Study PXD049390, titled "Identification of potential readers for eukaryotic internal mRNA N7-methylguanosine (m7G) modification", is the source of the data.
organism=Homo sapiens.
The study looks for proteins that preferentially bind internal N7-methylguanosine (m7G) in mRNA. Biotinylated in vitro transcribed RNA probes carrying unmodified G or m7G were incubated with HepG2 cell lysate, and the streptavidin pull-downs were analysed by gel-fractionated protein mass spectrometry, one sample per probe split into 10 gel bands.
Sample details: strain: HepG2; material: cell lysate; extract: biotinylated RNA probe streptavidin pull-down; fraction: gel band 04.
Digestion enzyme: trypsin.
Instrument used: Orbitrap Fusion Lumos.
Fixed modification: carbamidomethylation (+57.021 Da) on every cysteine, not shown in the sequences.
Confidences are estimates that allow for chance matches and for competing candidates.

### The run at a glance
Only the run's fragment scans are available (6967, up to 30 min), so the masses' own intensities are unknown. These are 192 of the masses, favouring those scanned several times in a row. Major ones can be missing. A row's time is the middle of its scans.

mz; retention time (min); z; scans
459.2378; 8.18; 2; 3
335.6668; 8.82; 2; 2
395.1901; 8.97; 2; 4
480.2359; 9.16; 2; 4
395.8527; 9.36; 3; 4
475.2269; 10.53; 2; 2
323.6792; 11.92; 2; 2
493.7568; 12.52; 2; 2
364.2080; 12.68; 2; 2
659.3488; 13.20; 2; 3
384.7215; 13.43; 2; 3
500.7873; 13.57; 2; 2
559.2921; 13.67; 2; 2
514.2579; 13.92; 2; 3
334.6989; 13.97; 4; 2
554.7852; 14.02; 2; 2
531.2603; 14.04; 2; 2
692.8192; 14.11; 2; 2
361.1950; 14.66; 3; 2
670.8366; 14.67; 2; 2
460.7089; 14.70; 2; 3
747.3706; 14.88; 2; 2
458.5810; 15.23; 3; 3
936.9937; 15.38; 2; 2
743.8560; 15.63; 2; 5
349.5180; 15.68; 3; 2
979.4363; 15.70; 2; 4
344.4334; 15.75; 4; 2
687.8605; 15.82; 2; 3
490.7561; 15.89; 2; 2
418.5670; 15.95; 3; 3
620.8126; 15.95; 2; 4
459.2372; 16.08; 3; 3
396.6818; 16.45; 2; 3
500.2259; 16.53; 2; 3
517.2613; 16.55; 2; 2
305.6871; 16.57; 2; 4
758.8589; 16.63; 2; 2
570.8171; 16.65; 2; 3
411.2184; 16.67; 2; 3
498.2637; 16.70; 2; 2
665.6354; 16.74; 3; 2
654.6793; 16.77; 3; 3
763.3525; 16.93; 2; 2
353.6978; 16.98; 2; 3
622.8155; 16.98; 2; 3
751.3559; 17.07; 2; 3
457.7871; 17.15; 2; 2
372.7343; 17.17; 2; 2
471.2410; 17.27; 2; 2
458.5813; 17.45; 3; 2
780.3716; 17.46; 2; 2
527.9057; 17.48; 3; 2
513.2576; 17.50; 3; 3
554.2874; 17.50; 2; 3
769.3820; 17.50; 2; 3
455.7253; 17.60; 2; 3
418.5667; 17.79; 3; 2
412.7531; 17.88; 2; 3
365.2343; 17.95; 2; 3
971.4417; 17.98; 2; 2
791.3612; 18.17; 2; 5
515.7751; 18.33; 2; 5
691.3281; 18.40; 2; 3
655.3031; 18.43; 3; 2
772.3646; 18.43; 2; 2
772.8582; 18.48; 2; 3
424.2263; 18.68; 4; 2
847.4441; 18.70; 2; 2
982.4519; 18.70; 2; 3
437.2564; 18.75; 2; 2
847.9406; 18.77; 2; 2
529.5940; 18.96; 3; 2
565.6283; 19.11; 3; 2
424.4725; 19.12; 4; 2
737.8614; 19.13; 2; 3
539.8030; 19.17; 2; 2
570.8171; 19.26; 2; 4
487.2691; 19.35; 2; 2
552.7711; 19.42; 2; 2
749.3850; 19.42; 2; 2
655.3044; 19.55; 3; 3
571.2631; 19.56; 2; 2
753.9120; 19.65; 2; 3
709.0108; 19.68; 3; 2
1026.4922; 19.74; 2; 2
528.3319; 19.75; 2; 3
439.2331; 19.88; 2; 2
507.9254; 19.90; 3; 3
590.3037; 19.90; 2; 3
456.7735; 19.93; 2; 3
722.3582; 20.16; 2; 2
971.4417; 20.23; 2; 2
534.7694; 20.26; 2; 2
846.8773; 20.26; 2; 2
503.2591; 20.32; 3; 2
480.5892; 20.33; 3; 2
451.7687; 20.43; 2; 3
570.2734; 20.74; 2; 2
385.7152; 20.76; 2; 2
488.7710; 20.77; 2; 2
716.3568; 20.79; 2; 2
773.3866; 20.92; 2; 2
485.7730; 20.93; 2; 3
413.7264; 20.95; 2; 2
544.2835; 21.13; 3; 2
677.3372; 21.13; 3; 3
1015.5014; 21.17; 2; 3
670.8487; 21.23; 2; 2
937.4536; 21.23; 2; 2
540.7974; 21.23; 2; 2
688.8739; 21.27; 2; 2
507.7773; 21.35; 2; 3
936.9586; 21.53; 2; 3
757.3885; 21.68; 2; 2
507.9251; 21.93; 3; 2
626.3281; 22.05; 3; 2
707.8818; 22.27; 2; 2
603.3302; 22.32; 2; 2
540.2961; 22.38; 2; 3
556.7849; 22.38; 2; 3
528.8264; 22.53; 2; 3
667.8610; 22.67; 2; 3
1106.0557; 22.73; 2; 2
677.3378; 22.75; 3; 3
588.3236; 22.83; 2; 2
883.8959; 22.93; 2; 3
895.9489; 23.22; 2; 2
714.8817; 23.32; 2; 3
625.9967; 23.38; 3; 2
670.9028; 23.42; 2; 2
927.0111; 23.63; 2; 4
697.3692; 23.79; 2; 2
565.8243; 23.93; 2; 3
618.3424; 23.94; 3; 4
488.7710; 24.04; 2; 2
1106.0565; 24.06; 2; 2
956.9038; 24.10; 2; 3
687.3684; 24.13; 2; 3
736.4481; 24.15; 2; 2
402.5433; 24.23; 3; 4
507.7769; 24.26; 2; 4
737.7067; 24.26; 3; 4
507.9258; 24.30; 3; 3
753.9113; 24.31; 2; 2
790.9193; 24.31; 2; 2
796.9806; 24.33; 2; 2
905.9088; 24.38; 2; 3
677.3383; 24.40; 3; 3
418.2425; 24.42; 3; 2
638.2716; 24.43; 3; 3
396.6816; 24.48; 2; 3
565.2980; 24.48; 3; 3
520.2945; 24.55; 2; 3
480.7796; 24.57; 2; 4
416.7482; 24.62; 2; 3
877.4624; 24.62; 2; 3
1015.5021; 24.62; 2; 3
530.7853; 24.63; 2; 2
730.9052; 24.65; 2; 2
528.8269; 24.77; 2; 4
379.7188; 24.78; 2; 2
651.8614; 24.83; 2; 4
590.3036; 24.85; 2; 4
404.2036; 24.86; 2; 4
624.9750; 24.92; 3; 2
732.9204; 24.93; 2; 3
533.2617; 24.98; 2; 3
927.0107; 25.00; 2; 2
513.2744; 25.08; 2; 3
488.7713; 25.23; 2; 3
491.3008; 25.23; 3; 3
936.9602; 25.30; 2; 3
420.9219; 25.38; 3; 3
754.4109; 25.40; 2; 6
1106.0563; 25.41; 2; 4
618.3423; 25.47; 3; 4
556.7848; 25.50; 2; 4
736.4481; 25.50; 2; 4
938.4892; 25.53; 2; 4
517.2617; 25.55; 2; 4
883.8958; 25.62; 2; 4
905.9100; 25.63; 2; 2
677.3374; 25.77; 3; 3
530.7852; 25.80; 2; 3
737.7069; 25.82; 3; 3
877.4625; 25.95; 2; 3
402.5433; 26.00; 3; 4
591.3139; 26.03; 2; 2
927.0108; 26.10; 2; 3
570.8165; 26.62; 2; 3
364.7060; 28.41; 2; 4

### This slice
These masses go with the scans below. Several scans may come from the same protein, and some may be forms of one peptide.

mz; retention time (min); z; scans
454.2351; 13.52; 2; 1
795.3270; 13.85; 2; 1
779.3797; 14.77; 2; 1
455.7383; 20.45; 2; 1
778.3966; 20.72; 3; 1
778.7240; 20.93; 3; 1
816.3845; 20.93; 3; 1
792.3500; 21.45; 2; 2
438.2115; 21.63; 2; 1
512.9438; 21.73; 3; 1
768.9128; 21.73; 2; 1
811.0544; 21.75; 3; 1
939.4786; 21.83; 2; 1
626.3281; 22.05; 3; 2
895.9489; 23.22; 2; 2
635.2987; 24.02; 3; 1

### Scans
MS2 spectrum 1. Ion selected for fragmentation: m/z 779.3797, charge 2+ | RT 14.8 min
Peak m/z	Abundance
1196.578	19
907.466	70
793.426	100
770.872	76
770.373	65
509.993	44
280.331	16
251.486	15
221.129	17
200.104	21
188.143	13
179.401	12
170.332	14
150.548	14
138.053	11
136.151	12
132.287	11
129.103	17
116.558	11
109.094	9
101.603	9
Peptide matches:
1. QAYCKNPVYTTGR (fairly confident, 90%)
Assignments: 793.426: y7, 907.466: y8, 200.104: b2, 770.373: parent-H2O++, 770.872: parent-NH3++

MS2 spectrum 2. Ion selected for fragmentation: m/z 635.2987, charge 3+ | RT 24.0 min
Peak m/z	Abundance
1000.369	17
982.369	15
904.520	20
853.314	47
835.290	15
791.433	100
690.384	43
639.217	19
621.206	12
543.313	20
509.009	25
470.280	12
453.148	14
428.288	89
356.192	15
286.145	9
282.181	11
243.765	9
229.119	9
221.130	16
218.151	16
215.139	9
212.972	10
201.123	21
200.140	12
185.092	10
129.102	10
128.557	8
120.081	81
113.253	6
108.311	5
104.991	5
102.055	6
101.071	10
Peptide matches:
1. M(ox)TGM(ox)GEVDFLTFDPIAK (confident, 99%)
Assignments: 218.151: y2, 428.288: y4, 543.313: y5, 690.384: y6, 791.433: y7, 904.520: y8, 453.148: b4, 639.217: b6, 853.314: b8, 1000.369: b9, 129.102: y1-H2O, 200.140: y2-H2O, 201.123: y2-NH3, 185.092: b2-CH4SO, 621.206: b6-H2O, 835.290: b8-H2O, 982.369: b9-H2O, 215.139: internal-LT, 229.119: internal-EV, 282.181: internal-PIA, 102.055: Imm-E, 120.081: Imm-F

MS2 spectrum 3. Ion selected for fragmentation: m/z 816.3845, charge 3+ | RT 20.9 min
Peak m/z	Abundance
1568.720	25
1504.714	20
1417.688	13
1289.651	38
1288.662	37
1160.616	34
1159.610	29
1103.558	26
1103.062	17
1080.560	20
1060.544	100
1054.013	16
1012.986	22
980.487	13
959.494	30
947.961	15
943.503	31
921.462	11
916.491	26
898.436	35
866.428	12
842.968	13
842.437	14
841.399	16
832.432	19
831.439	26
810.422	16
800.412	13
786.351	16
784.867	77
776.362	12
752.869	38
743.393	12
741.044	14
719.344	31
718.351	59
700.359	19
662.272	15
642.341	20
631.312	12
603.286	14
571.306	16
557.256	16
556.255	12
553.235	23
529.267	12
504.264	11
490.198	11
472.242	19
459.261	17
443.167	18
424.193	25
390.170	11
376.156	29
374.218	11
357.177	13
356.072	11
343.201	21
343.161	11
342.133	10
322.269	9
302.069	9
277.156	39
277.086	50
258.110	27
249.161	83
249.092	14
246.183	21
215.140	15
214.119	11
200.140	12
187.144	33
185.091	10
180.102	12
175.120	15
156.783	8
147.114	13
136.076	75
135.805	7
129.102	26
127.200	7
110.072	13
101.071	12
Peptide matches:
1. YLM(ox)EVNLPDEM(ox)HSLTCHVVK (confident, 99%)
Assignments: 147.114: y1, 246.183: y2, 642.341: y5, 743.393: y6, 943.503: y8, 1080.560: y9, 1568.720: y13, 784.867: y13++, 841.399: y14++, 898.436: y15++, 947.961: y16++, 277.156: b2, 424.193: b3, 553.235: b4, 129.102: y1-H2O, 752.869: y13-CH4SO++, 776.362: y13-NH3++, 866.428: y15-CH4SO++, 249.161: a2, 342.133: internal-PDE, 343.161: internal-EVN, 376.156: internal-M(ox)EV, 390.170: internal-LM(ox)E, 490.198: internal-M(ox)EVN, 110.072: Imm-H, 136.076: Imm-Y

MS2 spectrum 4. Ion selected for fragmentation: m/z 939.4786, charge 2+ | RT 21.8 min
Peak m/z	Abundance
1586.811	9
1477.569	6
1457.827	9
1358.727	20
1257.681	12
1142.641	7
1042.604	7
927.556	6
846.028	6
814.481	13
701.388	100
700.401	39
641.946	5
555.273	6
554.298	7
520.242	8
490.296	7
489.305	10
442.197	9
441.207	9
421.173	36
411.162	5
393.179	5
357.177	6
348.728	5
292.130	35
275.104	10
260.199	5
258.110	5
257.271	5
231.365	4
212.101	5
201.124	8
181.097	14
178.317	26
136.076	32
Peptide matches:
1. YQEVTNTDLIPN(deam)TQIK (fairly confident, 85%)
2. YQEVTNTDLIPNTQ(deam)IK (doubtful, 10%)
The site of the modification is ambiguous.
Assignments under the best match: 260.199: y2, 489.305: y4, 701.388: y6, 814.481: y7, 927.556: y8, 1257.681: y11, 1358.727: y12, 292.130: b2, 421.173: b3, 520.242: b4, 275.104: b2-NH3, 393.179: a3, 201.124: internal-VT, 258.110: internal-QE, 357.177: internal-QEV, 442.197: internal-PN(deam)TQ, 136.076: Imm-Y

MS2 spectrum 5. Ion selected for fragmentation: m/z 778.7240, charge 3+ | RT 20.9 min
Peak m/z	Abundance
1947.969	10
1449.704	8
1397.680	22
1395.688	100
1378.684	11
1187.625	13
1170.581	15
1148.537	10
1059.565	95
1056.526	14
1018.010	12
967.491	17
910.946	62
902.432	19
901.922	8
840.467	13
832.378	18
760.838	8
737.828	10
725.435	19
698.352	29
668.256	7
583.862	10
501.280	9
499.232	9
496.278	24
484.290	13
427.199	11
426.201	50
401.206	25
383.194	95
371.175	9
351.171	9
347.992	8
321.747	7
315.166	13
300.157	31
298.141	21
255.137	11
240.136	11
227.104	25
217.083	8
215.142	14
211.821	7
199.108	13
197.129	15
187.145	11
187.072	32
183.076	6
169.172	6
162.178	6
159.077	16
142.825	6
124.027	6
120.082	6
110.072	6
Peptide matches:
1. DALTLPEAQPQNSEN(deam)GALHVTK (fairly confident, 90%)
Assignments: 484.290: y4, 725.435: y7, 840.467: y8, 1056.526: y10, 1170.581: y11, 1395.688: y13, 698.352: y13++, 910.946: y17++, 967.491: y18++, 1018.010: y19++, 187.072: b2, 300.157: b3, 401.206: b4, 1378.684: y13-NH3, 902.432: y17-NH3++, 383.194: b4-H2O, 496.278: b5-H2O, 159.077: a2, 187.145: internal-LT-CO, 197.129: internal-LT-H2O, 199.108: internal-PE-CO, 215.142: internal-LT, 217.083: internal-SE, 227.104: internal-PE, 298.141: internal-PEA, 426.201: internal-PEAQ, 427.199: internal-PQNS, 110.072: Imm-H

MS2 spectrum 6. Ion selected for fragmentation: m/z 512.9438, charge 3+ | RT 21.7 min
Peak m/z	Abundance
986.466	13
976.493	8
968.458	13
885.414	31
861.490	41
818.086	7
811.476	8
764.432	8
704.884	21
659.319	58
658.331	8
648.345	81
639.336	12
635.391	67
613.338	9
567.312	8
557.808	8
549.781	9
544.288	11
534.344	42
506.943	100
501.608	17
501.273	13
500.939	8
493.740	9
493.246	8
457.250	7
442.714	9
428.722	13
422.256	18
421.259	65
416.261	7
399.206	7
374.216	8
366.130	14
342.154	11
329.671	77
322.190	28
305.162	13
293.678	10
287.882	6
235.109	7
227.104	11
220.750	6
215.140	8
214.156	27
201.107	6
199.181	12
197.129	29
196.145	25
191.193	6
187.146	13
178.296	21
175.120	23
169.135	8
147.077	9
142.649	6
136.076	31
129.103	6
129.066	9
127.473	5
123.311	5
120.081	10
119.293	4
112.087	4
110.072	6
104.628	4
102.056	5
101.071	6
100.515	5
Peptide matches:
1. QIYRDPETLVFR (confident, 99%)
Assignments: 175.120: y1, 322.190: y2, 421.259: y3, 534.344: y4, 635.391: y5, 764.432: y6, 861.490: y7, 648.345: y10++, 704.884: y11++, 305.162: y2-NH3, 557.808: y9-H2O++, 639.336: y10-H2O++, 544.288: b4-NH3, 658.331: b5-H2O, 659.319: b5-NH3, 329.671: b5-H2O++, 885.414: b7-NH3, 442.714: b7-H2O++, 986.466: b8-NH3, 493.246: b8-H2O++, 493.740: b8-NH3++, 549.781: b9-H2O++, 101.071: a1, 214.156: a2, 506.943: parent-H2O+++, 187.146: internal-TL-CO, 197.129: internal-TL-H2O, 215.140: internal-TL, 227.104: internal-PE, 102.056: Imm-E, 112.087: Imm-R-NH3, 120.081: Imm-F, 136.076: Imm-Y

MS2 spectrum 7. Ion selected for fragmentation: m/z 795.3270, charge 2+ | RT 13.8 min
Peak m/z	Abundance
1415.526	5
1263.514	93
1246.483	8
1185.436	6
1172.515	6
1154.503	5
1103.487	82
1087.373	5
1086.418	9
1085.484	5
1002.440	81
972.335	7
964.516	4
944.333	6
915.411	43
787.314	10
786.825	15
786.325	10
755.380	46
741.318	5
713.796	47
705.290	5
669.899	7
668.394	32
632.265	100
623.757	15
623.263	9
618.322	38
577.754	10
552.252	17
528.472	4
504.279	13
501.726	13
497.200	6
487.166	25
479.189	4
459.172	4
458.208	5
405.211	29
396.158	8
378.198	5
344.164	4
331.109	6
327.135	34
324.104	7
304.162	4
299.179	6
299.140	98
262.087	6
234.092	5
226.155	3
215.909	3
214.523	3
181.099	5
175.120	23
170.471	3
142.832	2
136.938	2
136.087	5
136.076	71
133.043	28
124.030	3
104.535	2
Peptide matches:
1. YYCTSCHNVTER (confident, 99%)
Assignments: 175.120: y1, 304.162: y2, 405.211: y3, 504.279: y4, 618.322: y5, 755.380: y6, 378.198: y6++, 915.411: y7, 458.208: y7++, 1002.440: y8, 501.726: y8++, 1103.487: y9, 552.252: y9++, 1263.514: y10, 632.265: y10++, 713.796: y11++, 327.135: b2, 487.166: b3, 972.335: b7, 1185.436: b9, 1415.526: b11, 1085.484: y9-H2O, 1246.483: y10-NH3, 623.263: y10-H2O++, 623.757: y10-NH3++, 705.290: y11-NH3++, 299.140: a2, 459.172: a3, 786.325: parent-H2O++, 786.825: parent-NH3++, 234.092: internal-CT-CO, 262.087: internal-CT, 324.104: internal-YC, 133.043: Imm-C(cam), 136.076: Imm-Y

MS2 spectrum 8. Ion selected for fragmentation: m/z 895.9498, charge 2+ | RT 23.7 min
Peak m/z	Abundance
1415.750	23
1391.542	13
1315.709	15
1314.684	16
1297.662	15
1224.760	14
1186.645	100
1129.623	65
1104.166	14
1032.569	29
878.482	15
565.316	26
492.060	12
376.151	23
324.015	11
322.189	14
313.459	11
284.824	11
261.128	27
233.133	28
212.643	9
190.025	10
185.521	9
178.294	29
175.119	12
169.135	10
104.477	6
Peptide matches:
1. M(ox)LDTQGPPGCGLLLFR (confident, 99%)
Assignments: 175.119: y1, 322.189: y2, 1032.569: y9, 1129.623: y10, 565.316: y10++, 1186.645: y11, 1415.750: y13, 261.128: b2, 376.151: b3, 233.133: a2

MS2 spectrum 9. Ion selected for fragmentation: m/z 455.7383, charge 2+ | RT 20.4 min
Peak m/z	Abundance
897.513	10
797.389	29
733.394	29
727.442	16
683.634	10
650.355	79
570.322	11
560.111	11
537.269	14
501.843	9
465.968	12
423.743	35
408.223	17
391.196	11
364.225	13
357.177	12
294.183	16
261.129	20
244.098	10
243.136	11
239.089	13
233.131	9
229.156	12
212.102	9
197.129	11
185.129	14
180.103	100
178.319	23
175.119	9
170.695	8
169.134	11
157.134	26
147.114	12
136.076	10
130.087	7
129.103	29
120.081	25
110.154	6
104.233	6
Peptide matches:
1. LM(ox)LENFK (confident, 99%)
Assignments: 147.114: y1, 294.183: y2, 408.223: y3, 537.269: y4, 650.355: y5, 797.389: y6, 261.129: b2, 129.103: y1-H2O, 130.087: y1-NH3, 391.196: y3-NH3, 733.394: y6-CH4SO, 197.129: b2-CH4SO, 233.131: a2, 423.743: parent-CH4SO++, 357.177: internal-LEN, 120.081: Imm-F

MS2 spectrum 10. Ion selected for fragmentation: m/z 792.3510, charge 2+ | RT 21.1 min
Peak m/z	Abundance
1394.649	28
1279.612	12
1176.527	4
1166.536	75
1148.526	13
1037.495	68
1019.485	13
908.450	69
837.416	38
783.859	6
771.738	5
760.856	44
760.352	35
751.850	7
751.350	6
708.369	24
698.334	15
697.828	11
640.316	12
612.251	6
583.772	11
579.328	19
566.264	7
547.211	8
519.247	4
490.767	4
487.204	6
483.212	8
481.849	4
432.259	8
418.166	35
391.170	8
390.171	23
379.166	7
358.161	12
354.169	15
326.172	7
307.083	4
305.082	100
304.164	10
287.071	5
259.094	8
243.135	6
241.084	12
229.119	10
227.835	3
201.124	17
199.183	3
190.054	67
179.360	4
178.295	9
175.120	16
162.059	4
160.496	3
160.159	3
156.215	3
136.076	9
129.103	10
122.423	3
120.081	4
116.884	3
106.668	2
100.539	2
Peptide matches:
1. (ac)-M(ox)DLEEAEEFKER (confident, 99%)
Assignments: 175.120: y1, 304.164: y2, 432.259: y3, 579.328: y4, 708.369: y5, 837.416: y6, 908.450: y7, 1037.495: y8, 519.247: y8++, 1166.536: y9, 583.772: y9++, 1279.612: y10, 640.316: y10++, 1394.649: y11, 697.828: y11++, 190.054: b1, 305.082: b2, 418.166: b3, 547.211: b4, 1019.485: y8-H2O, 1148.526: y9-H2O, 241.084: b2-CH4SO, 287.071: b2-H2O, 354.169: b3-CH4SO, 483.212: b4-CH4SO, 612.251: b5-CH4SO, 162.059: a1, 390.171: a3, 760.352: parent-CH4SO++, 201.124: internal-DL-CO, 229.119: internal-DL, 243.135: internal-LE, 259.094: internal-EE, 358.161: internal-DLE, 487.204: internal-DLEE, 120.081: Imm-F, 698.334: y11++ iso1, 760.856: parent-CH4SO++ iso1

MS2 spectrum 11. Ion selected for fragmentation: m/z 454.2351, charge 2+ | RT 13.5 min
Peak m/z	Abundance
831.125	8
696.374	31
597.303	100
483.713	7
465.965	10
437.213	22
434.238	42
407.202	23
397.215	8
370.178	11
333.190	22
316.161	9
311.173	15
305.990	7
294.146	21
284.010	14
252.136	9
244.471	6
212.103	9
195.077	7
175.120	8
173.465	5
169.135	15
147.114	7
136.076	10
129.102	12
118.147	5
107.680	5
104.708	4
Peptide matches:
1. NPVYTTGR (confident, 99%)
Assignments: 175.120: y1, 333.190: y3, 434.238: y4, 597.303: y5, 696.374: y6, 397.215: y7++, 212.103: b2, 311.173: b3, 316.161: y3-NH3, 195.077: b2-NH3, 294.146: b3-NH3, 136.076: Imm-Y

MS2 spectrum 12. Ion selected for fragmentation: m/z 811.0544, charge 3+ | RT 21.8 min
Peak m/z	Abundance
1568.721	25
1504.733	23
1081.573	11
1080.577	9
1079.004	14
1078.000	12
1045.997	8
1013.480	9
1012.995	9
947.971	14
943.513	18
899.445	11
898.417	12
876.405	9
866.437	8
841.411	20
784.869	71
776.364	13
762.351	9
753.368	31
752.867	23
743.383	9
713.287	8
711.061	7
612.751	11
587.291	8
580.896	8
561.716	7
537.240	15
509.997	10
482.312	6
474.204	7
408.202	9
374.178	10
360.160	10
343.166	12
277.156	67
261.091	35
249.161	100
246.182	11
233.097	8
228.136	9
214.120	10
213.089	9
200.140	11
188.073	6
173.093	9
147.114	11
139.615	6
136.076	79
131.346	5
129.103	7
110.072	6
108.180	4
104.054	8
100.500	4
Against scan 3, this peptide measures about 15.99 Da lighter. Shared peaks include that scan's y6, y8, y9, y13, y13++, y14++, y15++ and y16++. Moved by the same mass: that scan's b3 to 408.202, b4 to 537.240.
Peptide matches:
1. YLMEVNLPDEM(ox)HSLTCHVVK (confident, 99%)
Assignments: 147.114: y1, 246.182: y2, 482.312: y4, 743.383: y6, 943.513: y8, 1080.577: y9, 1568.721: y13, 784.869: y13++, 841.411: y14++, 898.417: y15++, 947.971: y16++, 1078.000: y18++, 277.156: b2, 408.202: b3, 537.240: b4, 129.103: y1-H2O, 1504.733: y13-CH4SO, 752.867: y13-CH4SO++, 776.364: y13-NH3++, 866.437: y15-CH4SO++, 249.161: a2, 200.140: internal-NL-CO, 213.089: internal-PD, 214.120: internal-VN, 228.136: internal-NL, 233.097: internal-ME-CO, 261.091: internal-ME, 343.166: internal-EVN, 360.160: internal-MEV, 374.178: internal-LME, 474.204: internal-MEVN, 104.054: Imm-M, 110.072: Imm-H, 136.076: Imm-Y, 753.368: y13-CH4SO++ iso1, 1081.573: y9 iso1

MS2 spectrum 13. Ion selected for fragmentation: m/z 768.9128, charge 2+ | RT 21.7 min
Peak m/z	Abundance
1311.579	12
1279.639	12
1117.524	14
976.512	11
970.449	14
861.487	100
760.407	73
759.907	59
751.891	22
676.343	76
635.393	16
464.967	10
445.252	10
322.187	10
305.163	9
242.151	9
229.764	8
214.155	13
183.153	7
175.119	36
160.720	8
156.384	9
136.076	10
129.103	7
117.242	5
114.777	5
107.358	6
The same neutral mass as scan 6, in a different charge state and at about the same time. Shared peaks include scan 6's y1, y2, y5 and y7.
Peptide matches:
1. QIYRDPETLVFR (confident, 99%)
Assignments: 175.119: y1, 322.187: y2, 635.393: y5, 861.487: y7, 976.512: y8, 242.151: b2, 676.343: b5, 305.163: y2-NH3, 214.155: a2, 759.907: parent-H2O++, 760.407: parent-NH3++, 136.076: Imm-Y

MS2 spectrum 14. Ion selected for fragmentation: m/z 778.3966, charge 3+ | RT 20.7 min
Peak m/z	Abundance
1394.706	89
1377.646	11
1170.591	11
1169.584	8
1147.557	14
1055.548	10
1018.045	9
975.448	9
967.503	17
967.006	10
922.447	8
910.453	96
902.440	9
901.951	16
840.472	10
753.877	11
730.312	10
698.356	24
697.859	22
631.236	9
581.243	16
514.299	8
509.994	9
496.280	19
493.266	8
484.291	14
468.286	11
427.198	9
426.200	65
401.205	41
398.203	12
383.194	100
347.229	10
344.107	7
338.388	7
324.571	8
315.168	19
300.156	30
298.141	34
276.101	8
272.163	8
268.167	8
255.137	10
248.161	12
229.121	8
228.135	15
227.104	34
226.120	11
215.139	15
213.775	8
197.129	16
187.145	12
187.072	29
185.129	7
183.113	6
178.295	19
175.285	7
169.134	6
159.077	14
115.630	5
Compared with scan 5, the neutral mass is about 0.98 Da lighter. The peaks in common include scan 5's b2, b3, b4 and y4. Moved by the same mass, divided by the ion's charge: that scan's y10 to 1055.548, y11 to 1169.584, y13 to 1394.706, y13++ to 697.859, y17++ to 910.453.
Peptide matches:
1. DALTLPEAQPQNSENGALHVTK (fairly confident, 90%)
Assignments: 248.161: y2, 347.229: y3, 484.291: y4, 1055.548: y10, 1169.584: y11, 1394.706: y13, 697.859: y13++, 910.453: y17++, 967.006: y18++, 187.072: b2, 300.156: b3, 401.205: b4, 901.951: y17-NH3++, 383.194: b4-H2O, 496.280: b5-H2O, 922.447: b9-NH3, 1147.557: b11-NH3, 159.077: a2, 272.163: a3, 185.129: internal-AL, 187.145: internal-LT-CO, 197.129: internal-LT-H2O, 215.139: internal-LT, 226.120: internal-QP, 227.104: internal-PE, 298.141: internal-PEA, 426.200: internal-PEAQ, 427.198: internal-PQNS, 698.356: y13++ iso1, 967.503: y18++ iso1, 1170.591: y11 iso1

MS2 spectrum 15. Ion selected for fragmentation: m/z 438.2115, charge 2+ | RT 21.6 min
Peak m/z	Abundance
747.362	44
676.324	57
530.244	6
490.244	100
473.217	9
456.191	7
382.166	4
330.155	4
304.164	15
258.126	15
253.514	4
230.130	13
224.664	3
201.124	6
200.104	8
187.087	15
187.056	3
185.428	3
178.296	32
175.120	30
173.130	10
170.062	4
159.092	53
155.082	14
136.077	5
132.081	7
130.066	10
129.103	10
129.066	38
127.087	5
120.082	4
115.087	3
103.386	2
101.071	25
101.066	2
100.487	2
Peptide matches:
1. GAAWWER (confident, 99%)
Assignments: 175.120: y1, 304.164: y2, 490.244: y3, 676.324: y4, 747.362: y5, 129.066: b2, 200.104: b3, 473.217: y3-NH3, 330.155: y4-NH3++, 101.071: a2, 230.130: internal-AW-CO, 258.126: internal-AW, 159.092: Imm-W

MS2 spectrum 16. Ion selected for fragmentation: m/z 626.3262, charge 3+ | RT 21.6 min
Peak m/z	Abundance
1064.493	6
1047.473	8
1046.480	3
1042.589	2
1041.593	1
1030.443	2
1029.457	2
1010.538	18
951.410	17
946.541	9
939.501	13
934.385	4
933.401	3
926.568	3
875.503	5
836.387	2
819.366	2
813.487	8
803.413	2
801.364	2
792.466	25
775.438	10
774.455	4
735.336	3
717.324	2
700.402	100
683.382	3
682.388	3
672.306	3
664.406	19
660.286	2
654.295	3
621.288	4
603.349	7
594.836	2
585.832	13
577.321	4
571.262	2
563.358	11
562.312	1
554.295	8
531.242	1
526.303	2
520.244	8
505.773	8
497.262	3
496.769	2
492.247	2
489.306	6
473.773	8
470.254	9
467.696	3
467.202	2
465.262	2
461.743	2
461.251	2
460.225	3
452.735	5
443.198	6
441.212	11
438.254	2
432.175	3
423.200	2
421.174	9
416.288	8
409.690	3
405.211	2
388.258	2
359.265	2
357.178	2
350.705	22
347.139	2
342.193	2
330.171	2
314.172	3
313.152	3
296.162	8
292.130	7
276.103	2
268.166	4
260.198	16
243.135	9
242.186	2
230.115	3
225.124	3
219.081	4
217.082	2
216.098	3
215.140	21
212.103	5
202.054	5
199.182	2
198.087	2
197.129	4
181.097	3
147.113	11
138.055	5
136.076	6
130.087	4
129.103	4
Against scan 4, this peptide measures about 0.99 Da lighter. The peaks in common include scan 4's b2, b3, b4, y2 and y4. Moved by the same mass: scan 4's y6 to 700.402, y7 to 813.487, y8 to 926.568.
Peptide matches:
1. YQEVTNTDLIPNTQIK (confident, 99%)
Assignments: 147.113: y1, 260.198: y2, 388.258: y3, 489.306: y4, 603.349: y5, 700.402: y6, 350.705: y6++, 813.487: y7, 926.568: y8, 1041.593: y9, 292.130: b2, 421.174: b3, 520.244: b4, 621.288: b5, 735.336: b6, 836.387: b7, 951.410: b8, 1064.493: b9, 129.103: y1-H2O, 130.087: y1-NH3, 242.186: y2-H2O, 682.388: y6-H2O, 683.382: y6-NH3, 342.193: y6-NH3++, 717.324: b6-H2O, 933.401: b8-H2O, 934.385: b8-NH3, 1046.480: b9-H2O, 1047.473: b9-NH3, 492.247: a4, 198.087: internal-TN-H2O, 212.103: internal-PN, 216.098: internal-TN, 217.082: internal-TD, 230.115: internal-TQ, 313.152: internal-PNT, 357.178: internal-QEV, 432.175: internal-TNTD, 441.212: internal-PNTQ, 554.295: internal-PNTQI, 136.076: Imm-Y, 1042.589: y9 iso1

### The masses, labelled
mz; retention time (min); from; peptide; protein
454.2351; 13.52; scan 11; NPVYTTGR; TAF1B
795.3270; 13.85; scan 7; YYCTSCHNVTER; TAF1B
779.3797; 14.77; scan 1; QAYCKNPVYTTGR; TAF1B
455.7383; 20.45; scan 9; LM(ox)LENFK; TAF1C
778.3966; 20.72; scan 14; DALTLPEAQPQNSENGALHVTK; TAF1C
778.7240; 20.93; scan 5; DALTLPEAQPQNSEN(deam)GALHVTK; TAF1C
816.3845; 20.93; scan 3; YLM(ox)EVNLPDEM(ox)HSLTCHVVK; TAF1B
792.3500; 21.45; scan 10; (ac)-M(ox)DLEEAEEFKER; TAF1B
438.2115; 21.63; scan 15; GAAWWER; TAF1C
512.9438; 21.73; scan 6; QIYRDPETLVFR; TAF1C
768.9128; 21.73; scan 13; QIYRDPETLVFR; TAF1C
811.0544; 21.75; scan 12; YLMEVNLPDEM(ox)HSLTCHVVK; TAF1B
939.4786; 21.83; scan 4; YQEVTNTDLIPN(deam)TQIK (site uncertain); TAF1B
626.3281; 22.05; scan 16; YQEVTNTDLIPNTQIK; TAF1B
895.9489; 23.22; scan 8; M(ox)LDTQGPPGCGLLLFR; TAF1C
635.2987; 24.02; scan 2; M(ox)TGM(ox)GEVDFLTFDPIAK; TAF1B

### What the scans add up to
- Scans 1, 2, 3, 4, 7, 10, 11, 12 and 16: 7 peptides of TATA box-binding protein-associated factor RNA polymerase I subunit B (TAF1B, Q53T94). These scans cover residues 1-12, 29-56, 118-130 and 311-347 of its 588 residues.
- Scans 5, 6, 8, 9, 13, 14 and 15: 5 peptides of TATA box-binding protein-associated factor RNA polymerase I subunit C (TAF1C, Q15572). These scans cover residues 33-54, 125-131, 372-383, 410-425 and 729-735 of its 869 residues.